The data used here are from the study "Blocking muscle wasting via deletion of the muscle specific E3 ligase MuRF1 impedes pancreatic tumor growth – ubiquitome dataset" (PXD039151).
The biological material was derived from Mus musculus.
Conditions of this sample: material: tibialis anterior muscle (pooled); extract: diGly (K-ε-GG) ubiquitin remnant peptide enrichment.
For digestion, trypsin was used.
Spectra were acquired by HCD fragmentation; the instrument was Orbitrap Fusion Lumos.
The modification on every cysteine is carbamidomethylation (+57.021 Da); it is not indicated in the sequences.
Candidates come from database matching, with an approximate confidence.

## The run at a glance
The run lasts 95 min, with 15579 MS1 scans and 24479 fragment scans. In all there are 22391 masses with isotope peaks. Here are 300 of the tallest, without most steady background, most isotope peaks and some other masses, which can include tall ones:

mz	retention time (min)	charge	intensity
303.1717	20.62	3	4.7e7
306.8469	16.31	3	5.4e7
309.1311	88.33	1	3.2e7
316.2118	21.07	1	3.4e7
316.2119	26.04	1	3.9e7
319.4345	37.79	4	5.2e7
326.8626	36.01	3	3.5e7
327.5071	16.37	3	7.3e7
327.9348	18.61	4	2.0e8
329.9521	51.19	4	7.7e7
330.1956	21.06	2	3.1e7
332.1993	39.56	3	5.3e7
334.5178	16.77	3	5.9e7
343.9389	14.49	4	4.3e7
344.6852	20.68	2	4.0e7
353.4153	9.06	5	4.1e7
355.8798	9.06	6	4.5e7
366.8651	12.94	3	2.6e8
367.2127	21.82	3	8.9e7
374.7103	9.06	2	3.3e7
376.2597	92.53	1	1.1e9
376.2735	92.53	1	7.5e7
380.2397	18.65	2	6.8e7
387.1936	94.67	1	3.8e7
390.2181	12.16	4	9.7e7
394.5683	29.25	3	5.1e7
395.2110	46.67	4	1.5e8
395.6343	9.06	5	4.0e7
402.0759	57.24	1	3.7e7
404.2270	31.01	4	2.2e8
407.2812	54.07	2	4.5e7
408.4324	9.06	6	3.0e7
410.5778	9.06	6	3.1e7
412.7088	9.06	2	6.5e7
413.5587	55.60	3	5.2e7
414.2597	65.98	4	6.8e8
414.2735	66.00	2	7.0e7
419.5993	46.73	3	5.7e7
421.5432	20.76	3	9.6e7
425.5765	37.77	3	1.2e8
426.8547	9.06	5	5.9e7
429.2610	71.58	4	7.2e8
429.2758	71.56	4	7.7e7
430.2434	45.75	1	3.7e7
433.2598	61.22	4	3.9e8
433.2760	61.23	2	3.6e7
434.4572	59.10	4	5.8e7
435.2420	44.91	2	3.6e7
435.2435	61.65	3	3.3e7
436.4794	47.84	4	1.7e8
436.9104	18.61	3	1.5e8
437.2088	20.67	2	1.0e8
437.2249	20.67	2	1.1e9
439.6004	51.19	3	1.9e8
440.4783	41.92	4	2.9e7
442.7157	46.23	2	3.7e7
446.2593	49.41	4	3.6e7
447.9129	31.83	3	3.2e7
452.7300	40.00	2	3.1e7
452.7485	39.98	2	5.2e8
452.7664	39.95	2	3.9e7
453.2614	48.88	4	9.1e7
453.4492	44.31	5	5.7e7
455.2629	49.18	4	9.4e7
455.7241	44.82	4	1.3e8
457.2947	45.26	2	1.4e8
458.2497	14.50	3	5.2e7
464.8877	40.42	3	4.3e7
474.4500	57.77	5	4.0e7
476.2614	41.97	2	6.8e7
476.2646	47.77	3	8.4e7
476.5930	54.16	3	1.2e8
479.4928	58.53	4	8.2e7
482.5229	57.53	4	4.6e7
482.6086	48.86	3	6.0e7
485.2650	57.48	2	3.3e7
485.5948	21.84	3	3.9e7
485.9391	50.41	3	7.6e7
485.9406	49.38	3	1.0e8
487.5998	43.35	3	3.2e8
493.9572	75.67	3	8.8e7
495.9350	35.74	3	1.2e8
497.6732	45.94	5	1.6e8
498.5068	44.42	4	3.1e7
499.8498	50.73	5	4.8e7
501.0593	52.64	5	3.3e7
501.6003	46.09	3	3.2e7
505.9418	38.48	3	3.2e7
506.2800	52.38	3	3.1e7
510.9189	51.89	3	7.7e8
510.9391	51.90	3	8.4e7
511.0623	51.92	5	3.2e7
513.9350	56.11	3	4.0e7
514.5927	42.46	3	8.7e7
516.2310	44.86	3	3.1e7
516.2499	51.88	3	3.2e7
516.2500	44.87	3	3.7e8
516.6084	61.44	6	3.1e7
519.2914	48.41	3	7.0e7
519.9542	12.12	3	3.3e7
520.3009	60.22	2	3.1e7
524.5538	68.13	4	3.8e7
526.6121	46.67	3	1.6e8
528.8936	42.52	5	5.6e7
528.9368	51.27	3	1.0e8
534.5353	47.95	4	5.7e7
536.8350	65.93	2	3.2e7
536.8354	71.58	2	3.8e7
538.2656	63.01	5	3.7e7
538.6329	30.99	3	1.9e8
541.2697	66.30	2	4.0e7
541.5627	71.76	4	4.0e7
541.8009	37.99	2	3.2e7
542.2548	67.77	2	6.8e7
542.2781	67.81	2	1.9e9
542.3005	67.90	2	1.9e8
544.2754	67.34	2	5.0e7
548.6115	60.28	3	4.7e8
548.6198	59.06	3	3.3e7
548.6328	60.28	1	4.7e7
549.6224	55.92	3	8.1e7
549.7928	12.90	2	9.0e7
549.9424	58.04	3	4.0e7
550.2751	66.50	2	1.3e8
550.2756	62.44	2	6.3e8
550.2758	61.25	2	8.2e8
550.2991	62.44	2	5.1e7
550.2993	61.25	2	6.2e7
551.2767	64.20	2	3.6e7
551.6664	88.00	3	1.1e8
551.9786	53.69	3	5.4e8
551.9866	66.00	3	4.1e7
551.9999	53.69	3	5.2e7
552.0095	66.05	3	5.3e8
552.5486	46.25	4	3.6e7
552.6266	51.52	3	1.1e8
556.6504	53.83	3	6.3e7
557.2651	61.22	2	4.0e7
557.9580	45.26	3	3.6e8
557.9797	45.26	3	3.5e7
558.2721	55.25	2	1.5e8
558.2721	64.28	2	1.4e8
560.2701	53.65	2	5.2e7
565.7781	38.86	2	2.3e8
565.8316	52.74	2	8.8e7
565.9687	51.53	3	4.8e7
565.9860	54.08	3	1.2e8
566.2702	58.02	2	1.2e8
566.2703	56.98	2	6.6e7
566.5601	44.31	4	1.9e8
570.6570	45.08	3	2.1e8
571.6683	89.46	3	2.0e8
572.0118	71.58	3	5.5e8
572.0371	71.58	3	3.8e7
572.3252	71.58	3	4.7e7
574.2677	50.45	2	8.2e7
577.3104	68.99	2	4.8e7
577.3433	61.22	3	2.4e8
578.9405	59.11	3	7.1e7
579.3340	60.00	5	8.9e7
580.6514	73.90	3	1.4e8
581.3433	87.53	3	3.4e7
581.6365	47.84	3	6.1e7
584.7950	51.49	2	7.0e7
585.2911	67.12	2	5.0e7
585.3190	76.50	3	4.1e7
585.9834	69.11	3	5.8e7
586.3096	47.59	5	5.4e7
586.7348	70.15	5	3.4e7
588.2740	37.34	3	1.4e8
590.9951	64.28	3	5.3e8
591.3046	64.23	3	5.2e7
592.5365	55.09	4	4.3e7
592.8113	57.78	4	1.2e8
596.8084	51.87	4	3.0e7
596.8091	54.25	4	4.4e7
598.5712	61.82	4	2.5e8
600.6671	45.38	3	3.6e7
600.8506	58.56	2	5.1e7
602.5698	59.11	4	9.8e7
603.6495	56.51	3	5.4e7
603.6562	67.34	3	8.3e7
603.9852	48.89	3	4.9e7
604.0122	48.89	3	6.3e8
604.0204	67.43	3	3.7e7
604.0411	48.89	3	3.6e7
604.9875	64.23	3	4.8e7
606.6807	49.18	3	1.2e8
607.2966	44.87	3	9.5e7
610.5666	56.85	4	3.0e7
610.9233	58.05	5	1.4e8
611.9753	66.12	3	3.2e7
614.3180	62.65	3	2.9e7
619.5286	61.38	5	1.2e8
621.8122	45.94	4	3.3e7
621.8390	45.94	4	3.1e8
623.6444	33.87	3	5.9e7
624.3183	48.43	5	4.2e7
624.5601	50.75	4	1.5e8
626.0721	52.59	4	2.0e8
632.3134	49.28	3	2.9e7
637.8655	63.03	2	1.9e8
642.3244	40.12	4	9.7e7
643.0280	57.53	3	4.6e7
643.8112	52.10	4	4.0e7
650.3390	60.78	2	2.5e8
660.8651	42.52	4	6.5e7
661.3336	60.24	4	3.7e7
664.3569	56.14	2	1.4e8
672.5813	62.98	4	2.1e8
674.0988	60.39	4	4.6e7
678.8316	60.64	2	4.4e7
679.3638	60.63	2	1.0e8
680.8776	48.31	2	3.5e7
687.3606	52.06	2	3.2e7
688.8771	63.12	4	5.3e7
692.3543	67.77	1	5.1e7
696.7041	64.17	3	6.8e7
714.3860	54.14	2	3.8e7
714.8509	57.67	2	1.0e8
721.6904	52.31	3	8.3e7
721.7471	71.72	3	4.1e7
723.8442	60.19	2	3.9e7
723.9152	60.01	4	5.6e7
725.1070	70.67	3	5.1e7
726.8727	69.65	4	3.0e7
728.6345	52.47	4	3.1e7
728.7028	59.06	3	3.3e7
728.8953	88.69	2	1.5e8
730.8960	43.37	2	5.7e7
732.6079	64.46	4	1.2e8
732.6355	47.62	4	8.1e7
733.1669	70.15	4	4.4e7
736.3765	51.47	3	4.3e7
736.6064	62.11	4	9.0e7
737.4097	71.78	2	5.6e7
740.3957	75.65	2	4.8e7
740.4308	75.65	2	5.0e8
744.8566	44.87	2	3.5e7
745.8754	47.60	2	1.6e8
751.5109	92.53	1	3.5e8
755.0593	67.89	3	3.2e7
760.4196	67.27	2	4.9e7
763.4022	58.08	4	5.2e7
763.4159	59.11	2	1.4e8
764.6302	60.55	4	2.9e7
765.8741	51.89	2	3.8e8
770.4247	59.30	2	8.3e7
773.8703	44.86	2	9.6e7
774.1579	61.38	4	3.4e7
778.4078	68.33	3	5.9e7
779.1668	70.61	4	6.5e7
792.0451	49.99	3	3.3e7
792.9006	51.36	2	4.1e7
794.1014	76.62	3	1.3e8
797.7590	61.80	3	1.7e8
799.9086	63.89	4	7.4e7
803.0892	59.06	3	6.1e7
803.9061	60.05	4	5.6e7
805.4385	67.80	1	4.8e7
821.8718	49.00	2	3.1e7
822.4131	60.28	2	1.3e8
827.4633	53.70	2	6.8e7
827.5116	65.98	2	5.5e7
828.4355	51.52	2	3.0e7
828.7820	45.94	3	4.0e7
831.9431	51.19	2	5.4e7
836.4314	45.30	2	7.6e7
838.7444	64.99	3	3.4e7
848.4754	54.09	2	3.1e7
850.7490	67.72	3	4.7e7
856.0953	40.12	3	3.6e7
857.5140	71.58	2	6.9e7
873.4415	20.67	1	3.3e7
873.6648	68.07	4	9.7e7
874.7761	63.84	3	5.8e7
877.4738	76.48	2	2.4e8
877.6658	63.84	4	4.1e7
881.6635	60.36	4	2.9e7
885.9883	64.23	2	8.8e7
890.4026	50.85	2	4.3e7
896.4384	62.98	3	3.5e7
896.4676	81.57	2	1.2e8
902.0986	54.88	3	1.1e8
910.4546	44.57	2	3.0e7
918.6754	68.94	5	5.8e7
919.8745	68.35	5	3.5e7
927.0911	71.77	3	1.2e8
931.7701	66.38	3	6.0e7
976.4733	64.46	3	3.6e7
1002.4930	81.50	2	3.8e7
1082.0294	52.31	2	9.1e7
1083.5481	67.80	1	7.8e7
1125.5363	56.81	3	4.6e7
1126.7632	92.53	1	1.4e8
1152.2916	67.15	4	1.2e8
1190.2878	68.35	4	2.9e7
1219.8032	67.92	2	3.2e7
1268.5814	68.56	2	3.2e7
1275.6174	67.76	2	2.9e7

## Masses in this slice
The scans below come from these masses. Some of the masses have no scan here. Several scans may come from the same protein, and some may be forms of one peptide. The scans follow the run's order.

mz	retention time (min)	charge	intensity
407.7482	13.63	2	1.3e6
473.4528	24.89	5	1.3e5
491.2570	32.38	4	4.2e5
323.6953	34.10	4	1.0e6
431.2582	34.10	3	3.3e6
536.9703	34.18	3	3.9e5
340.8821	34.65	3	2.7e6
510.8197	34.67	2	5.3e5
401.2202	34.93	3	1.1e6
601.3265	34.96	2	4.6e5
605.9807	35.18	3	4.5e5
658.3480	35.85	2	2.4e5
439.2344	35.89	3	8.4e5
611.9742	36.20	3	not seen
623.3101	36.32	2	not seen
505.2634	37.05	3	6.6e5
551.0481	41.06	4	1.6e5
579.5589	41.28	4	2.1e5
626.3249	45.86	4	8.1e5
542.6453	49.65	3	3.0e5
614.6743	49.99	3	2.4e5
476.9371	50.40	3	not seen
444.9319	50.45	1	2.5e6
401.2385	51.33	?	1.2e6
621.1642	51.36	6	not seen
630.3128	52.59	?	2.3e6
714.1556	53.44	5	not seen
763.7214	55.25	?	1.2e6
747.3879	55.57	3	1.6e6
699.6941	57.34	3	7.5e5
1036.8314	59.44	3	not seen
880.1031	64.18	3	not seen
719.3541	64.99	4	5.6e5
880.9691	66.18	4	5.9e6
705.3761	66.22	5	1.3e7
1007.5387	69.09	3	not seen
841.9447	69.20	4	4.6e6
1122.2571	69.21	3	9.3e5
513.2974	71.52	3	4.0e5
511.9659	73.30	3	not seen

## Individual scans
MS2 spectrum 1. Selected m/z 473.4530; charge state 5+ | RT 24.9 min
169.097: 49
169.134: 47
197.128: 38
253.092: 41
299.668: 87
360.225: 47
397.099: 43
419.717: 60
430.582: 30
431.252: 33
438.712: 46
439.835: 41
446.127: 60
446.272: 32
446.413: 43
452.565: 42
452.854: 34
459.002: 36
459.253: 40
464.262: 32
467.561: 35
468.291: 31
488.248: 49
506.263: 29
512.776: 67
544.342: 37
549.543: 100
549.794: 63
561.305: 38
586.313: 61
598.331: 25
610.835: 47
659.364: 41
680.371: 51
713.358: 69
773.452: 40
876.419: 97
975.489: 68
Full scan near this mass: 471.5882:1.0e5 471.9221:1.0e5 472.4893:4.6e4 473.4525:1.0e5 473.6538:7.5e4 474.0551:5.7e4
First choice: APPK(gg)KPDSKEPVVYDTHVNK
Probability: 35%
Other possibilities: APPKK(gg)PDSKEPVVYDTHVNK 30%; APPKKPDSK(gg)EPVVYDTHVNK 25%
The fragments leave the site open.
Peak annotations for the first candidate: 876.419 is y7 | 299.668 is y5++ | 713.358 is y6 | 975.489 is y8 | 586.313 is y10++ | 680.371 is int PK(gg)KPD | 169.097 is b2 | 488.248 is y8++ | 360.225 is y3 | 438.712 is y7++ | 439.835 is y18^5 | 468.291 is int PK(gg)K | 598.331 is y5

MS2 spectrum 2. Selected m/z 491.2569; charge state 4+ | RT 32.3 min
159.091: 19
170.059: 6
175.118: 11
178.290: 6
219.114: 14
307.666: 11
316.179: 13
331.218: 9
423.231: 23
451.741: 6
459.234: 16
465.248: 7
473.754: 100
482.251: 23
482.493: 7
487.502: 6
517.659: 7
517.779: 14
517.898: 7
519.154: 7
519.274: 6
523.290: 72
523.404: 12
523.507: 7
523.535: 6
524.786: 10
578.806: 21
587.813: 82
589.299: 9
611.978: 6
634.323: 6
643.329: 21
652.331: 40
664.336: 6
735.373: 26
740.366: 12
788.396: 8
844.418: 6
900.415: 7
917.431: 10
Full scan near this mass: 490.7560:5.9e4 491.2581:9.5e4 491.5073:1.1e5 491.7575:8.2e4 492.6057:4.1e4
First choice: KKSEWEEVTNTAVERR
Probability: 99%
Peak annotations: 473.754 is y8++ | 587.813 is y10++ | 523.290 is y9++ | 652.331 is y11++ | 423.231 is y7++ | 643.329 is y11-H2O++ | 578.806 is y10-H2O++ | 159.091 is Imm-W | 459.234 is y15++++ | 316.179 is y8+++ | 175.118 is y1 | 917.431 is b7 | 331.218 is y2 | 788.396 is b6 | 900.415 is b7-NH3 | 465.248 is y8-NH3++ | 844.418 is y14-H2O++ | 611.978 is y15+++

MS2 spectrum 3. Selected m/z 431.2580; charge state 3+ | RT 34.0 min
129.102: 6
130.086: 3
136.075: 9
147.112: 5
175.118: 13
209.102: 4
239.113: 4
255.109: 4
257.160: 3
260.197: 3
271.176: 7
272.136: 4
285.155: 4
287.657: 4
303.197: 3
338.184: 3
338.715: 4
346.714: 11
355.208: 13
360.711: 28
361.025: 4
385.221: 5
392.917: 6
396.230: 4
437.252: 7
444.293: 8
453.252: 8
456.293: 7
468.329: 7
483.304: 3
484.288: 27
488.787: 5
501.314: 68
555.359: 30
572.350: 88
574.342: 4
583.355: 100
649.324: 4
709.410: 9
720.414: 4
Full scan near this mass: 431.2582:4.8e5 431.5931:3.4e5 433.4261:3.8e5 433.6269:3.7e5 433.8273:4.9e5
First choice: DRIVVHAGGVIR
Probability: 99%
Peak annotations: 583.355 is b5 | 572.350 is y6 | 501.314 is y5 | 555.359 is a5 | 360.711 is b6++ | 484.288 is b4 | 175.118 is y1 | 355.208 is y7++ | 709.410 is y7 | 453.252 is b9++ | 444.293 is y4 | 468.329 is int RIVV | 456.293 is a4 | 271.176 is y2-NH3 | 392.917 is y11+++ | 385.221 is b3 | 255.109 is b2-NH3 | 396.230 is b7++ | 720.414 is b6 | 209.102 is int HA | 285.155 is int AGGV | 272.136 is b2

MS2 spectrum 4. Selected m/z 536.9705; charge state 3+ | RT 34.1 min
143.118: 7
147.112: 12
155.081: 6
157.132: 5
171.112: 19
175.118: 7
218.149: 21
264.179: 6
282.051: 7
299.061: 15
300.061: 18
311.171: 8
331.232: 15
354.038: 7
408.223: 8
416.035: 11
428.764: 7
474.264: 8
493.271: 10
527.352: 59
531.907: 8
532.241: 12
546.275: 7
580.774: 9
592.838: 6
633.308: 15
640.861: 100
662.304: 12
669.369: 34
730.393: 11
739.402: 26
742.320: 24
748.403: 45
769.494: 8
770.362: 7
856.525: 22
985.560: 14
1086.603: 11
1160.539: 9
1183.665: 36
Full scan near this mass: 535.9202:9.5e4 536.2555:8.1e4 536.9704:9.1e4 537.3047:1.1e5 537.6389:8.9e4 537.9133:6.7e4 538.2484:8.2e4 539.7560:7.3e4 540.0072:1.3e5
First choice: IGTGPPTESK(gg)PVIAK
Probability: 99%
Peak annotations: 640.861 is y11++ | 527.352 is y5 | 748.403 is y14++ | 1183.665 is y10 | 669.369 is y12++ | 739.402 is y14-H2O++ | 856.525 is y7 | 218.149 is y2 | 171.112 is b2 | 331.232 is y3 | 985.560 is y8 | 147.112 is y1 | 1086.603 is y9 | 769.494 is y6 | 311.171 is b4-H2O | 408.223 is b5-H2O | 143.118 is a2 | 428.764 is y7++ | 155.081 is int GP | 264.179 is y5++

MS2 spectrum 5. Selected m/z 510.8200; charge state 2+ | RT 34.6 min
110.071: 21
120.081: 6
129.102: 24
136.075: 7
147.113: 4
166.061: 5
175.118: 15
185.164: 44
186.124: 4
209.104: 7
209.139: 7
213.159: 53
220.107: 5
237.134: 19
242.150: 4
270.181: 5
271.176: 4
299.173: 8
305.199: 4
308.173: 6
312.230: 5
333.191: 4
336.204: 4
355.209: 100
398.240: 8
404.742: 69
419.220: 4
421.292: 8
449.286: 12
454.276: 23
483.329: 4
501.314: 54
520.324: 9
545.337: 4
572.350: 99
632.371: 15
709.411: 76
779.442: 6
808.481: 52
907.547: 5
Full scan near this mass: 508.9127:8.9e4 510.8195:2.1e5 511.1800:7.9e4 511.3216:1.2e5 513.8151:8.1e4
Compared with scan 3, this peptide measures about 271.13 Da lighter. The peaks in common include that scan's y1, y5, y6, y7 and y7++. Shifted by that mass: that scan's b4 to 213.159 (b2 here), b5 to 312.230 (b3 here), b6 to 449.286 (b4 here).
First choice: IVVHAGGVIR
Probability: 99%
Peak annotations: 355.209 is y7++ | 572.350 is y6 | 709.411 is y7 | 404.742 is y8++ | 501.314 is y5 | 213.159 is b2 | 808.481 is y8 | 185.164 is a2 | 454.276 is y9++ | 110.071 is Imm-H | 237.134 is int VH | 175.118 is y1 | 449.286 is b4 | 520.324 is b5 | 421.292 is a4 | 209.139 is int VH-CO | 209.104 is int HA | 308.173 is int VHA | 270.181 is int GVI | 907.547 is y9 | 312.230 is b3 | 271.176 is y2-NH3 | 336.204 is int VVH

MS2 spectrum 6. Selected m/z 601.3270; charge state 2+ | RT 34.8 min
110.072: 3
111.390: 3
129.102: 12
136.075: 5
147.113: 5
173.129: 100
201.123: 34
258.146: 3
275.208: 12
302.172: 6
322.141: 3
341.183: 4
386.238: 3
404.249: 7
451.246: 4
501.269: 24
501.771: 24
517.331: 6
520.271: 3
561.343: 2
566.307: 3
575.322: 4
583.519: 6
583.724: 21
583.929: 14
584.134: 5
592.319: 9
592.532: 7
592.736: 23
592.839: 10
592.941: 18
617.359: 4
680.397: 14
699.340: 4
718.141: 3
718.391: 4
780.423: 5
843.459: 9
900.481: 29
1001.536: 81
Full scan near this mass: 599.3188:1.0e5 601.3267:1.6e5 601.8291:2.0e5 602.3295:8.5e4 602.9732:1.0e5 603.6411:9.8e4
First choice: SITGYYLEKK
Probability: 99%
Peak annotations: 173.129 is a2 | 1001.536 is y8 | 201.123 is b2 | 900.481 is y7 | 501.771 is y8++ 13C | 501.269 is y8++ | 680.397 is y5 | 129.102 is y1-H2O | 275.208 is y2 | 843.459 is y6 | 592.319 is parent-H2O++ | 404.249 is y3 | 302.172 is b3 | 517.331 is y4 | 136.075 is Imm-Y | 147.113 is y1 | 341.183 is b4-H2O | 322.141 is int TGY | 258.146 is int EK | 386.238 is y3-H2O

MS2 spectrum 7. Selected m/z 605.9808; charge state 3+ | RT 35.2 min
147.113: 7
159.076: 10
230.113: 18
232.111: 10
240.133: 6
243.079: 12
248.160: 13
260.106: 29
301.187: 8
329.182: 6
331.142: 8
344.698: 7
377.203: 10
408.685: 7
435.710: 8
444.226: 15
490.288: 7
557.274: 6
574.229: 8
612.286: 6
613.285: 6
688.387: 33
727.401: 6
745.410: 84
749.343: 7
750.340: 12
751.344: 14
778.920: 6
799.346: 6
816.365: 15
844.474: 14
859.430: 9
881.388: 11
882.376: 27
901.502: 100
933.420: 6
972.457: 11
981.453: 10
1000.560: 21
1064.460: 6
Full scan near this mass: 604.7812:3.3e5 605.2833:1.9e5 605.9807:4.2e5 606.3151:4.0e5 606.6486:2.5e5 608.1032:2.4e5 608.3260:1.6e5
First choice: VCAENK(gg)VGVGPTIETK
Probability: 99%
Peak annotations: 901.502 is y9 | 745.410 is y7 | 688.387 is y6 | 260.106 is b2 | 1000.560 is y10 | 816.365 is b6 | 844.474 is y8 | 248.160 is y2 | 972.457 is b8 | 232.111 is a2 | 377.203 is y3 | 331.142 is b3 | 574.229 is b5 | 490.288 is y4 | 344.698 is y6++ | 408.685 is b6++ | 147.113 is y1 | 778.920 is y14++ | 799.346 is b6-NH3 | 727.401 is y7-H2O

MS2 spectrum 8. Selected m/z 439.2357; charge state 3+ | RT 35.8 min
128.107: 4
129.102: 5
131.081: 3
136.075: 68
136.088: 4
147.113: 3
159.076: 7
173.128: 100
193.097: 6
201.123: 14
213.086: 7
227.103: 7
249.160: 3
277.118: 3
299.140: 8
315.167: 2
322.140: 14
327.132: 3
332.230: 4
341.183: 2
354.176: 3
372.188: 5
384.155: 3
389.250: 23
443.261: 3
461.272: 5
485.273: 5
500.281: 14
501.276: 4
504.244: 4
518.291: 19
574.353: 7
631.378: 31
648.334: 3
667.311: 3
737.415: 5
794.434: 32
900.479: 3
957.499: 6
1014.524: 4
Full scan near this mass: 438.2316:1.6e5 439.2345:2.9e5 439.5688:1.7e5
Relative to scan 6, this peptide measures about 114.05 Da heavier. Recurring here: scan 6's b2 and y1. Shifted by that mass: scan 6's y2 to 389.250, y3 to 518.291, y4 to 631.378, y5 to 794.434, y6 to 957.499.
First choice: SITGYYLEK(gg)K
Probability: 99%
Peak annotations: 173.128 is a2 | 136.075 is Imm-Y | 794.434 is y5 | 631.378 is y4 | 389.250 is y2 | 518.291 is y3 | 322.140 is int TGY | 201.123 is b2 | 500.281 is y3-H2O | 299.140 is int YY-CO | 159.076 is int TG | 957.499 is y6 | 485.273 is int LEK(gg) | 129.102 is y1-H2O | 372.188 is int EK(gg) | 1014.524 is y7 | 504.244 is b5-H2O | 147.113 is y1 | 327.132 is int YY | 131.081 is int TG-CO | 384.155 is int GYY | 354.176 is int EK(gg)-H2O | 648.334 is int YLEK(gg) | 667.311 is b6-H2O | 341.183 is b4-H2O

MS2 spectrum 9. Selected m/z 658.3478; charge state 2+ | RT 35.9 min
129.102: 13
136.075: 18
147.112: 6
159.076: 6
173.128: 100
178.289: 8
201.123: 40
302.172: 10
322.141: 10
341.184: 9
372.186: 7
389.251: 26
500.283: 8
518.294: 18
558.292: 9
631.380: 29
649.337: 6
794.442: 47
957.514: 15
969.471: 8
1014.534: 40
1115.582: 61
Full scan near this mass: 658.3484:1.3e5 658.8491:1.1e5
Same neutral mass as scan 8, in a different charge state and at about the same time. The peaks in common include that scan's b2, y1, y2, y3, y4, y5, y6 and y7.
First choice: SITGYYLEK(gg)K
Probability: 99%
Peak annotations: 173.128 is a2 | 1115.582 is y8 | 794.442 is y5 | 1014.534 is y7 | 201.123 is b2 | 631.380 is y4 | 389.251 is y2 | 136.075 is Imm-Y | 518.294 is y3 | 957.514 is y6 | 129.102 is y1-H2O | 322.141 is int TGY | 302.172 is b3 | 558.292 is y8++ | 341.184 is b4-H2O | 500.283 is y3-H2O | 372.186 is int EK(gg) | 159.076 is int TG | 649.337 is parent-H2O++ | 147.112 is y1

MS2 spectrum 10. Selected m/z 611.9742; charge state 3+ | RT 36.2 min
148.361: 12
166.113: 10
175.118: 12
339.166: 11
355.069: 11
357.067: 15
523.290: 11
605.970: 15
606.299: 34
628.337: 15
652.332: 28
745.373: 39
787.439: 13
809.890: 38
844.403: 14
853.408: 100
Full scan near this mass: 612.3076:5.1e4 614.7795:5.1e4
Against scan 2, the neutral mass is about 128.10 Da lighter. Shared peaks include that scan's y1, y9++ and y11++.
First choice: KSEWEEVTNTAVERR
Probability: 99%
Peak annotations: 853.408 is y14++ | 745.373 is y12++ | 809.890 is y13++ | 606.299 is parent-NH3+++ | 652.332 is y11++ | 605.970 is parent-H2O+++ | 844.403 is y14-H2O++ | 175.118 is y1 | 523.290 is y9++ | 166.113 is y2++

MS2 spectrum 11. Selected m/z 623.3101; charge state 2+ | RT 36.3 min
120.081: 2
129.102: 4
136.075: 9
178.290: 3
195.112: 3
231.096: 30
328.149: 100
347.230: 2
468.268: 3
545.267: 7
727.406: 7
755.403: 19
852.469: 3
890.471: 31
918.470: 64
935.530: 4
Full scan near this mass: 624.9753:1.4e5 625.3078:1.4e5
First choice: TTARDPIYPPD
Probability: 85%
Peak annotations: 328.149 is y3 | 918.470 is b8 | 890.471 is a8 | 231.096 is y2 | 755.403 is b7 | 136.075 is Imm-Y | 727.406 is a7 | 545.267 is b5 | 195.112 is int PP

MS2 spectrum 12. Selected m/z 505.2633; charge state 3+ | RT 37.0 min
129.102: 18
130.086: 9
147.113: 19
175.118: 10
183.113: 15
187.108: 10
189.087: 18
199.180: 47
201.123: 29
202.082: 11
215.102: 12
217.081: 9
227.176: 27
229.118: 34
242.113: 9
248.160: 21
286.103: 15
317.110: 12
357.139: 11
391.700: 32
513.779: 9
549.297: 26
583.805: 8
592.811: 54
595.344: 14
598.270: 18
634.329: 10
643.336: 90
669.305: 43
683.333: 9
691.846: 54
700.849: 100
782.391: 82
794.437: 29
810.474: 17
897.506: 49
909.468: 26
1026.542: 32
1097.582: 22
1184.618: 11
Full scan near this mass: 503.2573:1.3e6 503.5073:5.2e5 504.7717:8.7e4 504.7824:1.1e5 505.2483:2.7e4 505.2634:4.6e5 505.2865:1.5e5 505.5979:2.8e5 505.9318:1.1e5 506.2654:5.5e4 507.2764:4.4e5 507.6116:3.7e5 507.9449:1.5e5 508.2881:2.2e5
First choice: IDTSAESSKFSLTK
Probability: 99%
Peak annotations: 700.849 is y13++ | 643.336 is y12++ | 592.811 is y11++ | 691.846 is y13-H2O++ | 897.506 is y8 | 229.118 is b2 | 1026.542 is y9 | 201.123 is a2 | 549.297 is y10++ | 1097.582 is y10 | 248.160 is y2 | 147.113 is y1 | 189.087 is int TS | 129.102 is y1-H2O | 810.474 is y7 | 595.344 is y5 | 1184.618 is y11 | 634.329 is y12-H2O++ | 217.081 is int DT | 513.779 is y9++ | 130.086 is y1-NH3 | 583.805 is y11-H2O++

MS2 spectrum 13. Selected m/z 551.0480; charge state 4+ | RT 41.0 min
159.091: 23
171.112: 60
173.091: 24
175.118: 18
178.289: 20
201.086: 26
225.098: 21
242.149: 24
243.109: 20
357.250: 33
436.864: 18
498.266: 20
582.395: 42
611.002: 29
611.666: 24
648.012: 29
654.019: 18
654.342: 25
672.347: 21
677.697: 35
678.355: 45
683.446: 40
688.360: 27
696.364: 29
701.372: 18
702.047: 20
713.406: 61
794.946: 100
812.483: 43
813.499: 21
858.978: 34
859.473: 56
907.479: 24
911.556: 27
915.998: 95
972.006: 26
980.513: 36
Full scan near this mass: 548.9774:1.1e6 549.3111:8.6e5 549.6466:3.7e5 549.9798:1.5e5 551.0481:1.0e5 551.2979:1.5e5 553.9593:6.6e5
First choice: VAAENQYGRGPFVETPKPIK
Probability: 99%
Peak annotations: 794.946 is y14++ | 915.998 is y16++ | 713.406 is y13++ | 171.112 is b2 | 859.473 is y15++ 13C | 812.483 is y7 | 582.395 is y5 | 683.446 is y6 | 980.513 is y17++ | 677.697 is y18+++ | 858.978 is y15++ | 357.250 is y3 | 648.012 is b18+++ | 611.002 is y16+++ | 911.556 is y8 | 201.086 is int AE | 972.006 is y17-NH3++ | 907.479 is y16-NH3++ | 173.091 is int AE-CO | 242.149 is b3 | 243.109 is int NQ | 701.372 is y19+++ | 654.019 is y17+++

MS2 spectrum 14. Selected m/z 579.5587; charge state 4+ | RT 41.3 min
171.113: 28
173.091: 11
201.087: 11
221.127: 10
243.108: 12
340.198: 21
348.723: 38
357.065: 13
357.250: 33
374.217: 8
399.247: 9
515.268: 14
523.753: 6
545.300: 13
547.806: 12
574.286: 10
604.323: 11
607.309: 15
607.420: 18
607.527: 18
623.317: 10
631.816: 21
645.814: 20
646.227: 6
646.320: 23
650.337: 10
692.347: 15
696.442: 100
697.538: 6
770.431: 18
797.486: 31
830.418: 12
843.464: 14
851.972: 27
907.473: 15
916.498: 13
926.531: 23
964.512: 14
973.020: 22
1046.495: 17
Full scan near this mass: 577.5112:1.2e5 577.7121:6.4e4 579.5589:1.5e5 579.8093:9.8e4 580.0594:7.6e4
Relative to scan 13, this peptide measures about 114.04 Da heavier. Recurring here: scan 13's b2 and y3. Moved by the same mass, divided by the ion's charge: that scan's y5 to 696.442, y6 to 797.486, y7 to 926.531, y13++ to 770.431, y14++ to 851.972.
First choice: VAAENQYGRGPFVETPK(gg)PIK
Probability: 99%
Peak annotations: 696.442 is y5 | 348.723 is y5++ | 357.250 is y3 | 797.486 is y6 | 171.113 is b2 | 851.972 is y14++ | 926.531 is y7 | 646.320 is b12++ 13C | 973.020 is y16++ | 340.198 is int PK(gg) | 645.814 is b12++ | 770.431 is y13++ | 1046.495 is b10 | 907.473 is y15-NH3++ | 964.512 is y16-NH3++ | 243.108 is int NQ | 173.091 is int AE-CO | 201.087 is int AE | 574.286 is int PFVET | 399.247 is y6++ | 523.753 is b10++

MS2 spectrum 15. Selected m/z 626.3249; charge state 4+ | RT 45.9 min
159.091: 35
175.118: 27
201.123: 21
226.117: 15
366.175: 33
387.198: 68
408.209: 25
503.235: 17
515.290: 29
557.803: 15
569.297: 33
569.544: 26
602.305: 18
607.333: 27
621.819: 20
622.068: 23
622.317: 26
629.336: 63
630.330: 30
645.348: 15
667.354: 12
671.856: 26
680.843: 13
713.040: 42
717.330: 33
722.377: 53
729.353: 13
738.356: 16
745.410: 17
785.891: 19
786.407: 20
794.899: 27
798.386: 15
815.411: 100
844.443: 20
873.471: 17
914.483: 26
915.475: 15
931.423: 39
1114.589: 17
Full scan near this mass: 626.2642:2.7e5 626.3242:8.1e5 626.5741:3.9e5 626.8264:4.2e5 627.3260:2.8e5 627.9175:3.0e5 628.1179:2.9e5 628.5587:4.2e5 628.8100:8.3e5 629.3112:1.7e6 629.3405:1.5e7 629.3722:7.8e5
First choice: DLHHVDVDKTEVSLVWNKPDR
Probability: 99%
Peak annotations: 815.411 is y6 | 387.198 is y3 | 629.336 is y5 | 722.377 is y12++ | 713.040 is y18+++ | 931.423 is b8 | 159.091 is Imm-W | 569.297 is y19++++ | 366.175 is b3 | 717.330 is b6 | 515.290 is y4 | 794.899 is b14++ | 607.333 is y10++ | 175.118 is y1 | 622.317 is parent-NH3++++ 13C | 671.856 is y11++ | 569.544 is y19++++ 13C | 914.483 is y7 | 408.209 is y6++ | 622.068 is parent-NH3++++ | 201.123 is a2 | 844.443 is b15++ | 621.819 is parent-H2O++++ | 785.891 is b14-H2O++ | 602.305 is b5 | 503.235 is b4 | 1114.589 is y9 | 738.356 is b13++ | 798.386 is b7-H2O | 557.803 is y9++ | 729.353 is b13-H2O++ | 667.354 is y17+++

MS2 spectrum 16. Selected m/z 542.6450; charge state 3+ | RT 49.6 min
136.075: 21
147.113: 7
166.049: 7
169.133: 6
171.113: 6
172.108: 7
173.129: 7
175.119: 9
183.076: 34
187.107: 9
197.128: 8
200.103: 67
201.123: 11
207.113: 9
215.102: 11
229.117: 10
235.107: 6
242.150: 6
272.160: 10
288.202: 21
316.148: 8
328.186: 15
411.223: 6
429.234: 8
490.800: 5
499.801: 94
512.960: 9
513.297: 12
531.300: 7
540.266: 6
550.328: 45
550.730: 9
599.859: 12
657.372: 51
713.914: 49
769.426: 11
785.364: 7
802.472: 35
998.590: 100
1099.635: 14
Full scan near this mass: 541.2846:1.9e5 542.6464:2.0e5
First choice: AQIDVTPVGSKLEIR
Probability: 99%
Peak annotations: 998.590 is y9 | 499.801 is y9++ | 200.103 is b2 | 657.372 is y12++ | 713.914 is y13++ | 550.328 is y10++ | 802.472 is y7 | 183.076 is b2-NH3 | 288.202 is y2 | 328.186 is int IDV | 1099.635 is y10 | 513.297 is y4-NH3 | 599.859 is y11++ | 201.123 is int VT | 769.426 is y14-NH3++ | 215.102 is int DV | 229.117 is int ID | 175.119 is y1 | 187.107 is int DV-CO | 197.128 is int PV | 429.234 is int IDVT | 316.148 is int DVT | 172.108 is a2 | 173.129 is int VT-CO | 169.133 is int PV-CO | 242.150 is int QI | 490.800 is y9-H2O++

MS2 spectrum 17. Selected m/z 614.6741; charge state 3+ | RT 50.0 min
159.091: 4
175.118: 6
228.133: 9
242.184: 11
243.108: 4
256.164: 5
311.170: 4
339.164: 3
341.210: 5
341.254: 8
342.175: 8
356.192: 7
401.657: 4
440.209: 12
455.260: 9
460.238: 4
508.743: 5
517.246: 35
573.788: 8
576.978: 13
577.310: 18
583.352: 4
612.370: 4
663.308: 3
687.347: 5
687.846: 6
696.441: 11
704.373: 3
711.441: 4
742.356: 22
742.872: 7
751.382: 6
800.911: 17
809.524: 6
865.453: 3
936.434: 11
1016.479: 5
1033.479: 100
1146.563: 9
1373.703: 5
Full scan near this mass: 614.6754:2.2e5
First choice: LKVQNLLPGHEYQFR
Probability: 99%
Peak annotations: 1033.479 is y8 | 517.246 is y8++ | 742.356 is y5 | 577.310 is y14+++ 13C | 800.911 is y13++ | 576.978 is y14+++ | 440.209 is y6++ | 936.434 is y7 | 696.441 is b6 | 242.184 is b2 | 1146.563 is y9 | 228.133 is int VQ | 455.260 is int VQNL | 342.175 is int VQN | 573.788 is y9++ | 341.254 is b3 | 356.192 is int QNL | 742.872 is y12-NH3++ | 175.118 is y1 | 751.382 is y12++ | 809.524 is b7 | 687.846 is y11++ 13C | 687.347 is y11++ | 1373.703 is y11 | 583.352 is b5 | 243.108 is int QN

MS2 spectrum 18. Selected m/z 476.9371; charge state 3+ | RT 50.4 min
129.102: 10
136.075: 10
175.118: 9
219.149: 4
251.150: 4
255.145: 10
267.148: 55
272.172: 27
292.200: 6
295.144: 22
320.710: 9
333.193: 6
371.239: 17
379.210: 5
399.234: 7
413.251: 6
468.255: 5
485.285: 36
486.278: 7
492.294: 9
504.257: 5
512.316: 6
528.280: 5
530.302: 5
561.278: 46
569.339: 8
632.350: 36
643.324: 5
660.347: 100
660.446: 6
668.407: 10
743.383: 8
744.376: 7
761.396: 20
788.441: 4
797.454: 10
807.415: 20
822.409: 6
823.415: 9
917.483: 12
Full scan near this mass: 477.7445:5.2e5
First choice: VGLK(gg)GVEFNVPR
Probability: 99%
Peak annotations: 632.350 is y5 | 485.285 is y4 | 272.172 is y2 | 761.396 is y6 | 371.239 is y3 | 917.483 is y8 | 797.454 is b7 | 255.145 is y2-NH3 | 129.102 is a2 | 668.407 is b6 | 175.118 is y1 | 569.339 is b5 | 743.383 is y6-H2O | 399.234 is b7++ | 744.376 is y6-NH3 | 512.316 is b4 | 413.251 is int GLK(gg) | 468.255 is y4-NH3 | 528.280 is int K(gg)GVE

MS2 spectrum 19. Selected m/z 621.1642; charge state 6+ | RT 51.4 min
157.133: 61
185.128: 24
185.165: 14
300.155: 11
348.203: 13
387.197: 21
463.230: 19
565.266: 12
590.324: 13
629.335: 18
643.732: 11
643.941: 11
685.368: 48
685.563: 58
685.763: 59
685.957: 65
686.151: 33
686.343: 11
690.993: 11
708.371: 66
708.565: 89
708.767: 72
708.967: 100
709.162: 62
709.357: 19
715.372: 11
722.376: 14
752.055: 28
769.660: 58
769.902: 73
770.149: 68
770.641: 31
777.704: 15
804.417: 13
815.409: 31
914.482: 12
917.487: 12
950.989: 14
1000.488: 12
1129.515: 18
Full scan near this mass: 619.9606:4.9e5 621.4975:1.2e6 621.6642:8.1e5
Compared with scan 15, this peptide measures about 1219.67 Da heavier. Recurring here: that scan's y3, y5, y6, y7 and y12++.
First choice: ALDPLHPPGPPKDLHHVDVDKTEVSLVWNKPDR
Probability: 90%
Peak annotations: 157.133 is a2 | 815.409 is y6 | 185.128 is b2 | 387.197 is y3 | 629.335 is y5 | 950.989 is y16++ | 722.376 is y12++ | 914.482 is y7 | 300.155 is b3

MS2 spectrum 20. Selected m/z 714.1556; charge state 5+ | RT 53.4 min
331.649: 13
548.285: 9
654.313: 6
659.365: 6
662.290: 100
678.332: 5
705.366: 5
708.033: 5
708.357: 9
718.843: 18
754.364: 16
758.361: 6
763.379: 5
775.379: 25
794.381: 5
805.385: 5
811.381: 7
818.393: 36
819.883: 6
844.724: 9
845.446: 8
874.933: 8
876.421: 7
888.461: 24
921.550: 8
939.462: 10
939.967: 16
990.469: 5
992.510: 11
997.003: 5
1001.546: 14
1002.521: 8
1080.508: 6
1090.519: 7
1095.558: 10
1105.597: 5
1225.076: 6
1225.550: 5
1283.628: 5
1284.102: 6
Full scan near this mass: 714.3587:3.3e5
First choice: KAMKDGVHDIPEDAQLETAENSSVIIIPECTR
Probability: 90%
Peak annotations: 662.290 is y5 | 818.393 is b15++ | 775.379 is y6 | 888.461 is y7 | 718.843 is b13++ | 939.967 is b17++ 13C | 754.364 is b14++ | 1001.546 is y8 | 331.649 is y5++ | 939.462 is b17++ | 1095.558 is b10 | 548.285 is b10++ | 874.933 is b16++ | 758.361 is y6-NH3 | 654.313 is int PEDAQL | 1225.076 is b23-H2O++ | 1225.550 is b23-NH3++ | 1283.628 is b24++

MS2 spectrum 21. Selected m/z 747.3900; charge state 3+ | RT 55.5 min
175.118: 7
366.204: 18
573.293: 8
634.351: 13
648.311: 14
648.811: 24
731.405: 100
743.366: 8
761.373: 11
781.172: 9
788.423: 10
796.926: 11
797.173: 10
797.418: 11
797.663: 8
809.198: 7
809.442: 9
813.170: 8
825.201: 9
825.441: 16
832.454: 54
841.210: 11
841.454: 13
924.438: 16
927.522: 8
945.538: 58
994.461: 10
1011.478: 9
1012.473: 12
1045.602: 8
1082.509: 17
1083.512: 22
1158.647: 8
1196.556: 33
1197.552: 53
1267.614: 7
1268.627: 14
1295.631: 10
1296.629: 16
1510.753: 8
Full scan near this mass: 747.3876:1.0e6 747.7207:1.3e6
First choice: RMVWSTYSANVLTPSATVTR
Probability: 99%
Peak annotations: 731.405 is y7 | 945.538 is y9 | 832.454 is y8 | 1196.556 is b10 | 1083.512 is b9 13C | 366.204 is y7++ | 1082.509 is b9 | 924.438 is b7 | 825.441 is y16-H2O++ | 648.311 is b11++ | 634.351 is y6 | 1012.473 is b8 13C | 761.373 is b6 | 994.461 is b8-NH3 | 1295.631 is b11 | 1011.478 is b8 | 573.293 is b4 | 927.522 is y9-H2O | 743.366 is b6-H2O | 1158.647 is y11 | 175.118 is y1

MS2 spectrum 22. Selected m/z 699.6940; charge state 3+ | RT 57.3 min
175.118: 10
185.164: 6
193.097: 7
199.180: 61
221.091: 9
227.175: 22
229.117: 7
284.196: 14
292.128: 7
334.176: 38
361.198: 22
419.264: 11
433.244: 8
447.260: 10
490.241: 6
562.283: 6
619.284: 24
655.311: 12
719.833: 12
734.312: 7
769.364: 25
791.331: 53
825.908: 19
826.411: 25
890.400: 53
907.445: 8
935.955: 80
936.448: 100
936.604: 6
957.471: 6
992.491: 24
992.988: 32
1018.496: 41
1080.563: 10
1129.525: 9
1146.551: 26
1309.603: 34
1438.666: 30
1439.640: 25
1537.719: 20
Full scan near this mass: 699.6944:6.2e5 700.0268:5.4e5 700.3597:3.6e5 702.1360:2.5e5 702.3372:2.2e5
First choice: ILGYIVEYQKVGDEEWR
Probability: 99%
Peak annotations: 935.955 is y15++ | 199.180 is a2 | 890.400 is y7 | 791.331 is y6 | 1018.496 is y8 | 334.176 is int LGY | 1309.603 is y10 | 992.988 is y16++ 13C | 1438.666 is y11 | 1146.551 is y9 | 769.364 is y12++ | 826.411 is y13++ 13C | 992.491 is y16++ | 619.284 is y4 | 227.175 is b2 | 361.198 is y2 | 1537.719 is y12 | 825.908 is y13++ | 284.196 is b3 | 719.833 is y11++ | 655.311 is y10++ | 419.264 is a4 | 175.118 is y1 | 447.260 is b4 | 221.091 is int GY | 1129.525 is y9-NH3 | 907.445 is y14++ | 433.244 is int GYIV | 734.312 is y5 | 193.097 is int GY-CO | 229.117 is int VE | 292.128 is int YQ | 490.241 is y3

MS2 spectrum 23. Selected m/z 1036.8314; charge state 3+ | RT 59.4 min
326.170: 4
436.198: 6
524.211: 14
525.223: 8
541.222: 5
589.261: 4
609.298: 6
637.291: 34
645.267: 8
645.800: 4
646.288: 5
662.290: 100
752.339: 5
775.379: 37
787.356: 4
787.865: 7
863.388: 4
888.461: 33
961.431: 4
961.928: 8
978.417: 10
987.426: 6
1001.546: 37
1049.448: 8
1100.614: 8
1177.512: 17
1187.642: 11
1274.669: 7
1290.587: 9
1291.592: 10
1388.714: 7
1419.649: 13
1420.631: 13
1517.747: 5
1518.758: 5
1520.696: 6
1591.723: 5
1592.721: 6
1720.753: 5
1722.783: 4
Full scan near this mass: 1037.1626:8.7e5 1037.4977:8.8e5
Relative to scan 20, this peptide measures about 458.27 Da lighter. Shared peaks include that scan's y5, y6, y7 and y8. Moved by the same mass, divided by the ion's charge: that scan's b10 to 637.291 (b6 here), b14++ to 525.223 (b10++ here), b15++ to 589.261 (b11++ here), b16++ to 645.800 (b12++ here).
First choice: DGVHDIPEDAQLETAENSSVIIIPECTR
Probability: 99%
Peak annotations: 662.290 is y5 | 1001.546 is y8 | 775.379 is y6 | 637.291 is b6 | 888.461 is y7 | 1177.512 is b11 | 524.211 is b5 | 1419.649 is b13 | 1187.642 is y10 | 1291.592 is b12 13C | 978.417 is b9 | 1290.587 is b12 | 1049.448 is b10 | 1100.614 is y9 | 961.928 is b18++ 13C | 645.267 is y5-NH3 | 525.223 is b10++ | 787.865 is b15-NH3++ | 1274.669 is y11 | 1388.714 is y12 | 1520.696 is b14 | 609.298 is a6 | 1592.721 is b15 13C | 436.198 is y3 | 1518.758 is y13 13C | 541.222 is int PEDAQ | 752.339 is b14-NH3++ | 1591.723 is b15 | 1720.753 is b16 | 1517.747 is y13 | 961.431 is b18++ | 787.356 is b15-H2O++ | 863.388 is b8 | 645.800 is b12++ | 589.261 is b11++ | 326.170 is int DIP

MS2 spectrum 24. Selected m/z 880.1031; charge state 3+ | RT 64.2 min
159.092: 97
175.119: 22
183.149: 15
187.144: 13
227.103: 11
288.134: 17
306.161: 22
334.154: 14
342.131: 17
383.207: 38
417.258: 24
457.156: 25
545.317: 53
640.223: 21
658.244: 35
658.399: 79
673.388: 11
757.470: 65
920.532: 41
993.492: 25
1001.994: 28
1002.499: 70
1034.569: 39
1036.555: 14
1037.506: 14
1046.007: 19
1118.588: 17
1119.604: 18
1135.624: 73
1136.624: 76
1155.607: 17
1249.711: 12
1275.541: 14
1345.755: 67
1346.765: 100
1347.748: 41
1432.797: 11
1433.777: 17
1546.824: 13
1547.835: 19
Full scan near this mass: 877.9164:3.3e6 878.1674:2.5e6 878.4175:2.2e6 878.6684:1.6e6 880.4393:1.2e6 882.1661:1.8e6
First choice: LTWFSPEDDGGSPITNYVIQK(gg)R as its M+1 isotope
Probability: 99%
Peak annotations: 1346.765 is y10 13C | 159.092 is Imm-W | 658.399 is y4 | 1136.624 is y8 13C | 1135.624 is y8 | 1002.499 is y17++ 13C | 1345.755 is y10 | 757.470 is y5 | 545.317 is y3 | 920.532 is y6 | 1034.569 is y7 | 383.207 is b3-H2O | 1001.994 is y17++ | 457.156 is int PEDD | 993.492 is y17-NH3++ | 417.258 is y2 | 175.119 is y1 | 306.161 is int WF-CO | 1547.835 is y13 13C | 342.131 is int PED | 288.134 is int TW | 1118.588 is y8-NH3 | 334.154 is int WF | 187.144 is a2 | 1546.824 is y13 | 673.388 is y10++ | 227.103 is int PE | 1432.797 is y11

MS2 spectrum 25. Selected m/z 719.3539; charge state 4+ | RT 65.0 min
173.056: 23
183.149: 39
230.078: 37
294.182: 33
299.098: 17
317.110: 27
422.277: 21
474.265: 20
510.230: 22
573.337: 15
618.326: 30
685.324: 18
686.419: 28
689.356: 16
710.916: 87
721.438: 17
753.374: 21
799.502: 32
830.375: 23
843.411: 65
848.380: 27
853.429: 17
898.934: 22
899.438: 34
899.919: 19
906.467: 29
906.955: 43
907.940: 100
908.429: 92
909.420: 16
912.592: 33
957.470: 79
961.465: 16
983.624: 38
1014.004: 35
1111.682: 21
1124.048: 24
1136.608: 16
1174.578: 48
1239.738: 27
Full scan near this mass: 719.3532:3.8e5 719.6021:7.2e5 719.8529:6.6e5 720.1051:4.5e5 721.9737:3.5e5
First choice: DGGSPITGYLVEYQEEGDKDWIKFK
Probability: 99%
Peak annotations: 907.940 is y14++ | 957.470 is y15++ | 843.411 is y13++ | 1174.578 is y19++ | 230.078 is b3 | 1014.004 is y16++ | 899.438 is y14-H2O++ 13C | 294.182 is y2 | 848.380 is b9 | 317.110 is b4 | 1124.048 is y18++ | 830.375 is b9-H2O | 173.056 is b2 | 898.934 is y14-H2O++ | 422.277 is y3 | 753.374 is y12-NH3++ | 474.265 is y7-NH3++ | 685.324 is b8 | 299.098 is b4-H2O | 721.438 is y5 | 853.429 is y21+++ | 961.465 is b10 | 1136.608 is y9

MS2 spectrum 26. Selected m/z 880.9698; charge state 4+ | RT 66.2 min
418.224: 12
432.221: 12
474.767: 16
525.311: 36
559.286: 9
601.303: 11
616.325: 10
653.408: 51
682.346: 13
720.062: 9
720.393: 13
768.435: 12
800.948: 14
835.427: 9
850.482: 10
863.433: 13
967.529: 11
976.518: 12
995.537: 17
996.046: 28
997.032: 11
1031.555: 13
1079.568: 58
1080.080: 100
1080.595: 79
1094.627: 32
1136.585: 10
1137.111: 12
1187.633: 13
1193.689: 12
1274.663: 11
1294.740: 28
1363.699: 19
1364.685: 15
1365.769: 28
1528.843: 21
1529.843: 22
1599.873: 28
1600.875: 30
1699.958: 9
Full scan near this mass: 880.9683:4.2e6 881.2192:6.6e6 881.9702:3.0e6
First choice: RSDGGKYVITATNPAGSFVAYATVNVLDKPGPVR
Probability: 90%
Peak annotations: 1079.568 is y21++ | 653.408 is y6 | 525.311 is y5 | 1094.627 is y10 | 1600.875 is y15 13C | 1365.769 is y13 | 996.046 is y19++ 13C | 1294.740 is y12 | 1599.873 is y15 | 1529.843 is y14 13C | 1528.843 is y14 | 1363.699 is b13 | 995.537 is y19++ | 863.433 is b8 | 682.346 is b13++ | 720.393 is y21+++ 13C | 768.435 is y7 | 976.518 is b9 | 432.221 is b8++ | 1193.689 is y11 | 601.303 is b6 | 616.325 is b12-H2O++ | 559.286 is b17+++ | 720.062 is y21+++

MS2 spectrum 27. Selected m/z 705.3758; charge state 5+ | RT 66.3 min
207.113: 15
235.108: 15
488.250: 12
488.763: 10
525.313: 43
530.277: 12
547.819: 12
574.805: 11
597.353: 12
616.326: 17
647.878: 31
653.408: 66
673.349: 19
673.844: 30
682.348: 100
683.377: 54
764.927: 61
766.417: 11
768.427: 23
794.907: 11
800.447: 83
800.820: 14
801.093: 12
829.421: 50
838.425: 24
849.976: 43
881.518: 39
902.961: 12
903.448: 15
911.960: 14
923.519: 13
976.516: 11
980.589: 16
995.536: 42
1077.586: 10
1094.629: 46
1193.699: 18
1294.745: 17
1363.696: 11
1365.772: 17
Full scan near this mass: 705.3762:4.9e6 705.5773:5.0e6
First choice: RSDGGKYVITATNPAGSFVAYATVNVLDKPGPVR as its M+2 isotope
Probability: 99%
Peak annotations: 682.348 is b13++ | 800.447 is y15++ | 653.408 is y6 | 764.927 is y14++ | 829.421 is b17-H2O++ | 1094.629 is y10 | 849.976 is y16++ | 525.313 is y5 | 995.536 is y19++ | 881.518 is y8 | 647.878 is y12++ | 673.844 is b13-NH3++ | 838.425 is b17++ | 768.427 is y7 | 673.349 is b13-H2O++ | 1193.699 is y11 | 1294.745 is y12 | 1365.772 is y13 | 616.326 is b12-H2O++ | 980.589 is y9 | 235.108 is int SF | 207.113 is int SF-CO | 903.448 is b18-NH3++ | 911.960 is b18++ | 923.519 is y17++ | 547.819 is y10++ | 902.961 is b18-H2O++ | 597.353 is y11++ | 530.277 is b16+++ | 794.907 is b16++ | 574.805 is b11++ | 1363.696 is b13 | 976.516 is b9 | 488.763 is b9++

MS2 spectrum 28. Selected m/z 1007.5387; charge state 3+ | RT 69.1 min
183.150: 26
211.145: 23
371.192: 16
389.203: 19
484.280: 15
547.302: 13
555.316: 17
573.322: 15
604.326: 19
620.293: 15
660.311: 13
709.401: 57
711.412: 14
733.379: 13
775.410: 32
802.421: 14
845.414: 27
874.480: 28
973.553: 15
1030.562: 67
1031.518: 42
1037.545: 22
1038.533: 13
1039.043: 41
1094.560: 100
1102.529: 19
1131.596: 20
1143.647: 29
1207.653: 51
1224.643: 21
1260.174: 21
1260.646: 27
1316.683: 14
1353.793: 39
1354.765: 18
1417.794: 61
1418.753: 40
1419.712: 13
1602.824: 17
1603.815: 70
First choice: SSITLAWGKPVYDGGAPIIGYVVEM(ox)RPK
Probability: 90%
Peak annotations: 1094.560 is y9 | 1603.815 is b16 | 1030.562 is y9-CH4SO | 1417.794 is y12 | 709.401 is y12++ | 1207.653 is y10 | 1039.043 is y19++ | 1418.753 is b13 | 1353.793 is y12-CH4SO | 775.410 is y6 | 1143.647 is y10-CH4SO | 874.480 is y7 | 183.150 is int PI-CO | 211.145 is int PI | 1037.545 is y8 | 1224.643 is y22++ | 1260.174 is y23++ | 1131.596 is y21++ | 389.203 is b4 | 604.326 is y10++ | 555.316 is b6-H2O | 371.192 is b4-H2O | 973.553 is y8-CH4SO | 573.322 is b6 | 484.280 is b5-H2O | 1316.683 is y24++ | 802.421 is b16++ | 711.412 is y6-CH4SO | 547.302 is y4

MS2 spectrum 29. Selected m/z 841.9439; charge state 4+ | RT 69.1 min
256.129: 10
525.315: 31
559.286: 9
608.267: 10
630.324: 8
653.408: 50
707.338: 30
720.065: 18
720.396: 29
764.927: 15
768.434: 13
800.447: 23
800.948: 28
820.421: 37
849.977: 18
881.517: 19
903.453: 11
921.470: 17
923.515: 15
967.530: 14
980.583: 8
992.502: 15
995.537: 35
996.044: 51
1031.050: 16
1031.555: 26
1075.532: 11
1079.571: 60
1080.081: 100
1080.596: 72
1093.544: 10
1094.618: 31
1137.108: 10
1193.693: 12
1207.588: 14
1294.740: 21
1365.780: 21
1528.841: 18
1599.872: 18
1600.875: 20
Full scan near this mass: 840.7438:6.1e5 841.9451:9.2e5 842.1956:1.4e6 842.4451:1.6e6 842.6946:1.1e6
Compared with scan 26, this peptide measures about 156.10 Da lighter. Shared peaks include that scan's y11, y12, y13, y14, y15, y19++, y21++ and y21+++. Shifted by that mass: that scan's b8 to 707.338 (b7 here), b9 to 820.421 (b8 here), b13 to 1207.588 (b12 here).
First choice: SDGGKYVITATNPAGSFVAYATVNVLDKPGPVR
Probability: 99%
Peak annotations: 1080.081 is y21++ 13C | 1079.571 is y21++ | 996.044 is y19++ 13C | 653.408 is y6 | 820.421 is b8 | 995.537 is y19++ | 525.315 is y5 | 1094.618 is y10 | 707.338 is b7 | 720.396 is y21+++ 13C | 800.948 is y15++ 13C | 1031.555 is y20++ 13C | 800.447 is y15++ | 1294.740 is y12 | 1365.780 is y13 | 1600.875 is y15 13C | 881.517 is y8 | 1599.872 is y15 | 1528.841 is y14 | 849.977 is y16++ | 720.065 is y21+++ | 921.470 is b9 | 1031.050 is y20++ | 764.927 is y14++ | 992.502 is b10 | 923.515 is y17++ | 1207.588 is b12 | 768.434 is y7 | 1193.693 is y11 | 903.453 is b9-H2O | 1075.532 is b11-H2O | 1093.544 is b11 | 608.267 is b6 | 559.286 is int PAGSFV | 980.583 is y9

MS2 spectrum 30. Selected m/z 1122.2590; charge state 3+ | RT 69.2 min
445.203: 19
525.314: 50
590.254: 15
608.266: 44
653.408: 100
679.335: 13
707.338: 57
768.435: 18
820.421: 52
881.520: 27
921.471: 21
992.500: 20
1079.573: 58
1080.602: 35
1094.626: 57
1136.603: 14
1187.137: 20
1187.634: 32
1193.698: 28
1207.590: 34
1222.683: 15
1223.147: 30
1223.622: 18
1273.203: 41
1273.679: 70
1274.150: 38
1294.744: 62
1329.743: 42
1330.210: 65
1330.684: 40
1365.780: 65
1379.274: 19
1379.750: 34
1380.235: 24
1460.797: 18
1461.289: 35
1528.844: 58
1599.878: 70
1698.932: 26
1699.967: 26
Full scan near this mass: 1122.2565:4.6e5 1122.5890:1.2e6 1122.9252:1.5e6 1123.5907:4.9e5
Same neutral mass as scan 29, in a different charge state and at about the same time. Recurring here: that scan's y8, y10, y11, y12, y13, y14, y15 and y21++.
First choice: SDGGKYVITATNPAGSFVAYATVNVLDKPGPVR
Probability: 99%
Peak annotations: 653.408 is y6 | 1599.878 is y15 | 1365.780 is y13 | 1294.744 is y12 | 1528.844 is y14 | 1079.573 is y21++ | 1094.626 is y10 | 707.338 is b7 | 820.421 is b8 | 525.314 is y5 | 608.266 is b6 | 1461.289 is y28++ 13C | 1207.590 is b12 | 1187.634 is y23++ 13C | 1193.698 is y11 | 881.520 is y8 | 1698.932 is y16 | 921.471 is b9 | 1187.137 is y23++ | 992.500 is b10 | 445.203 is b5 | 1460.797 is y28++ | 768.435 is y7 | 590.254 is b6-H2O | 1136.603 is y22++ | 679.335 is b14-H2O++

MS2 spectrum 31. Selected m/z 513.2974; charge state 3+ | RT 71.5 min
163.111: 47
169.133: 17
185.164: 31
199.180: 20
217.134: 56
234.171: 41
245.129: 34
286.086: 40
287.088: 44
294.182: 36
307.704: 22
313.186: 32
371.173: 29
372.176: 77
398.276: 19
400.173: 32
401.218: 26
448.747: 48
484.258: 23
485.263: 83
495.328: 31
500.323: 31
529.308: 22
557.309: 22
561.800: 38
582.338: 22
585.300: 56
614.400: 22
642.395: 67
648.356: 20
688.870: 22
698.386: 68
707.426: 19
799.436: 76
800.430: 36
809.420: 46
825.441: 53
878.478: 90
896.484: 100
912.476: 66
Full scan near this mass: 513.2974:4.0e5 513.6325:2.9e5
First choice: IKGVPFPTLTW(kyn)FK
Probability: 90%
Peak annotations: 896.484 is y7 | 878.478 is y7-H2O | 799.436 is y6 | 698.386 is y5 | 642.395 is b6 | 585.300 is y4 | 217.134 is int PF-CO | 448.747 is y7++ | 561.800 is y9-H2O++ | 294.182 is y2 | 245.129 is int PF | 313.186 is b6-NH3++ | 495.328 is b5 | 401.218 is int GVPF | 484.258 is y3 | 614.400 is a6 | 398.276 is b4

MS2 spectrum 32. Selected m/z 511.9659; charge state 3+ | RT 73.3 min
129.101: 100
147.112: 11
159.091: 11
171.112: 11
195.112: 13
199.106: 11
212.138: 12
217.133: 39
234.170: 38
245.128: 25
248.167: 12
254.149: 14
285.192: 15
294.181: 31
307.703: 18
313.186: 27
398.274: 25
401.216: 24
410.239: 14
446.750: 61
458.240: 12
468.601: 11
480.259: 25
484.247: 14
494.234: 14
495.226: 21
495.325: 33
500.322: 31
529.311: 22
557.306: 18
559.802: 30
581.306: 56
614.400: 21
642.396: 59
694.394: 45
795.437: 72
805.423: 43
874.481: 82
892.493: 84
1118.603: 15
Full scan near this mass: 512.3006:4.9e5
Compared with scan 31, the neutral mass is about 3.99 Da lighter. Shared peaks include that scan's b4, b5, b6 and y2. Moved by the same mass: scan 31's y3 to 480.259, y4 to 581.306, y5 to 694.394, y6 to 795.437, y7 to 892.493.
First choice: IKGVPFPTLTWFK
Probability: 99%
Peak annotations: 129.101 is y1-H2O | 892.493 is y7 | 874.481 is y7-H2O | 795.437 is y6 | 446.750 is y7++ | 642.396 is b6 | 581.306 is y4 | 694.394 is y5 | 217.133 is int PF-CO | 495.325 is b5 | 294.181 is y2 | 559.802 is y9-H2O++ | 313.186 is b6-NH3++ | 245.128 is int PF | 398.274 is b4 | 480.259 is y3 | 401.216 is int LTW | 614.400 is a6 | 285.192 is int KGV | 1118.603 is y9-H2O | 254.149 is int GVP | 248.167 is b5++ | 147.112 is y1 | 159.091 is Imm-W | 199.106 is int PT | 171.112 is int PT-CO

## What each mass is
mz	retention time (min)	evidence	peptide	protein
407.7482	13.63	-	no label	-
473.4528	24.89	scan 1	APPK(gg)KPDSKEPVVYDTHVNK (site uncertain)	Ttn
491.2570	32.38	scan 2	KKSEWEEVTNTAVERR	Ttn
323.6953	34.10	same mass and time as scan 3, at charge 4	DRIVVHAGGVIR	Ttn
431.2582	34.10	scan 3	DRIVVHAGGVIR	Ttn
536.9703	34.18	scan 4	IGTGPPTESK(gg)PVIAK	Ttn
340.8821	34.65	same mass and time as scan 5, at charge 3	IVVHAGGVIR	Ttn
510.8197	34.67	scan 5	IVVHAGGVIR	Ttn
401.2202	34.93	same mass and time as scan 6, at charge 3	SITGYYLEKK	Ttn
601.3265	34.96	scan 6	SITGYYLEKK	Ttn
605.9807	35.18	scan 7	VCAENK(gg)VGVGPTIETK	Ttn
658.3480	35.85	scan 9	SITGYYLEK(gg)K	Ttn
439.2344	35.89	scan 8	SITGYYLEK(gg)K	Ttn
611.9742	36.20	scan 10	KSEWEEVTNTAVERR	Ttn
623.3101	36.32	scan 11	TTARDPIYPPD	Ttn
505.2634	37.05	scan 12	IDTSAESSKFSLTK	Ttn
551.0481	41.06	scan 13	VAAENQYGRGPFVETPKPIK	Ttn
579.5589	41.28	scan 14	VAAENQYGRGPFVETPK(gg)PIK	Ttn
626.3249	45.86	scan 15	DLHHVDVDKTEVSLVWNKPDR	Ttn
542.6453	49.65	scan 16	AQIDVTPVGSKLEIR	Ttn
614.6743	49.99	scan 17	LKVQNLLPGHEYQFR	Ttn
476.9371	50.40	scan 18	VGLK(gg)GVEFNVPR	Ttn
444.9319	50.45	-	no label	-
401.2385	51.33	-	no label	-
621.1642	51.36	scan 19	ALDPLHPPGPPKDLHHVDVDKTEVSLVWNKPDR	Ttn
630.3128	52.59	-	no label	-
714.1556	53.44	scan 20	KAMKDGVHDIPEDAQLETAENSSVIIIPECTR	Ttn
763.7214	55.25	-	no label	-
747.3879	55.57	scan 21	RMVWSTYSANVLTPSATVTR	Ttn
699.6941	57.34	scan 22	ILGYIVEYQKVGDEEWR	Ttn
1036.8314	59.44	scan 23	DGVHDIPEDAQLETAENSSVIIIPECTR	Ttn
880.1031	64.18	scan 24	LTWFSPEDDGGSPITNYVIQK(gg)R as its M+1 isotope	Ttn
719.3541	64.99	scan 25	DGGSPITGYLVEYQEEGDKDWIKFK	Ttn
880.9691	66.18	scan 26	RSDGGKYVITATNPAGSFVAYATVNVLDKPGPVR	Ttn
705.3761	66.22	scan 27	RSDGGKYVITATNPAGSFVAYATVNVLDKPGPVR as its M+2 isotope	Ttn
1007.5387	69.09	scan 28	SSITLAWGKPVYDGGAPIIGYVVEM(ox)RPK	Ttn
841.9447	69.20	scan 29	SDGGKYVITATNPAGSFVAYATVNVLDKPGPVR	Ttn
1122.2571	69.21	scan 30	SDGGKYVITATNPAGSFVAYATVNVLDKPGPVR	Ttn
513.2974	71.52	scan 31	IKGVPFPTLTW(kyn)FK	Ttn
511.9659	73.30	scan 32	IKGVPFPTLTWFK	Ttn

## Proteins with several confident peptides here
- Scans 1, 2, 3, 4, 5, 6, 7, 8, 9, 10, 11, 12, 13, 14, 15, 16, 17, 18, 19, 20, 21, 22, 23, 24, 25, 26, 27, 28, 29, 30, 31 and 32: 26 peptides of Titin (Ttn, A2ASS6). These scans cover residues 17331-17346, 17445-17456, 17641-17672, 17792-17802, 17929-17961, 18321-18332, 18424-18445, 18933-18949, 19052-19066, 19172-19249, 19863-19878, 20041-20054, 20057-20090, 20129-20148, 20165-20179, 20215-20224, 20244-20258 and 20300-20327 of its 35213 residues.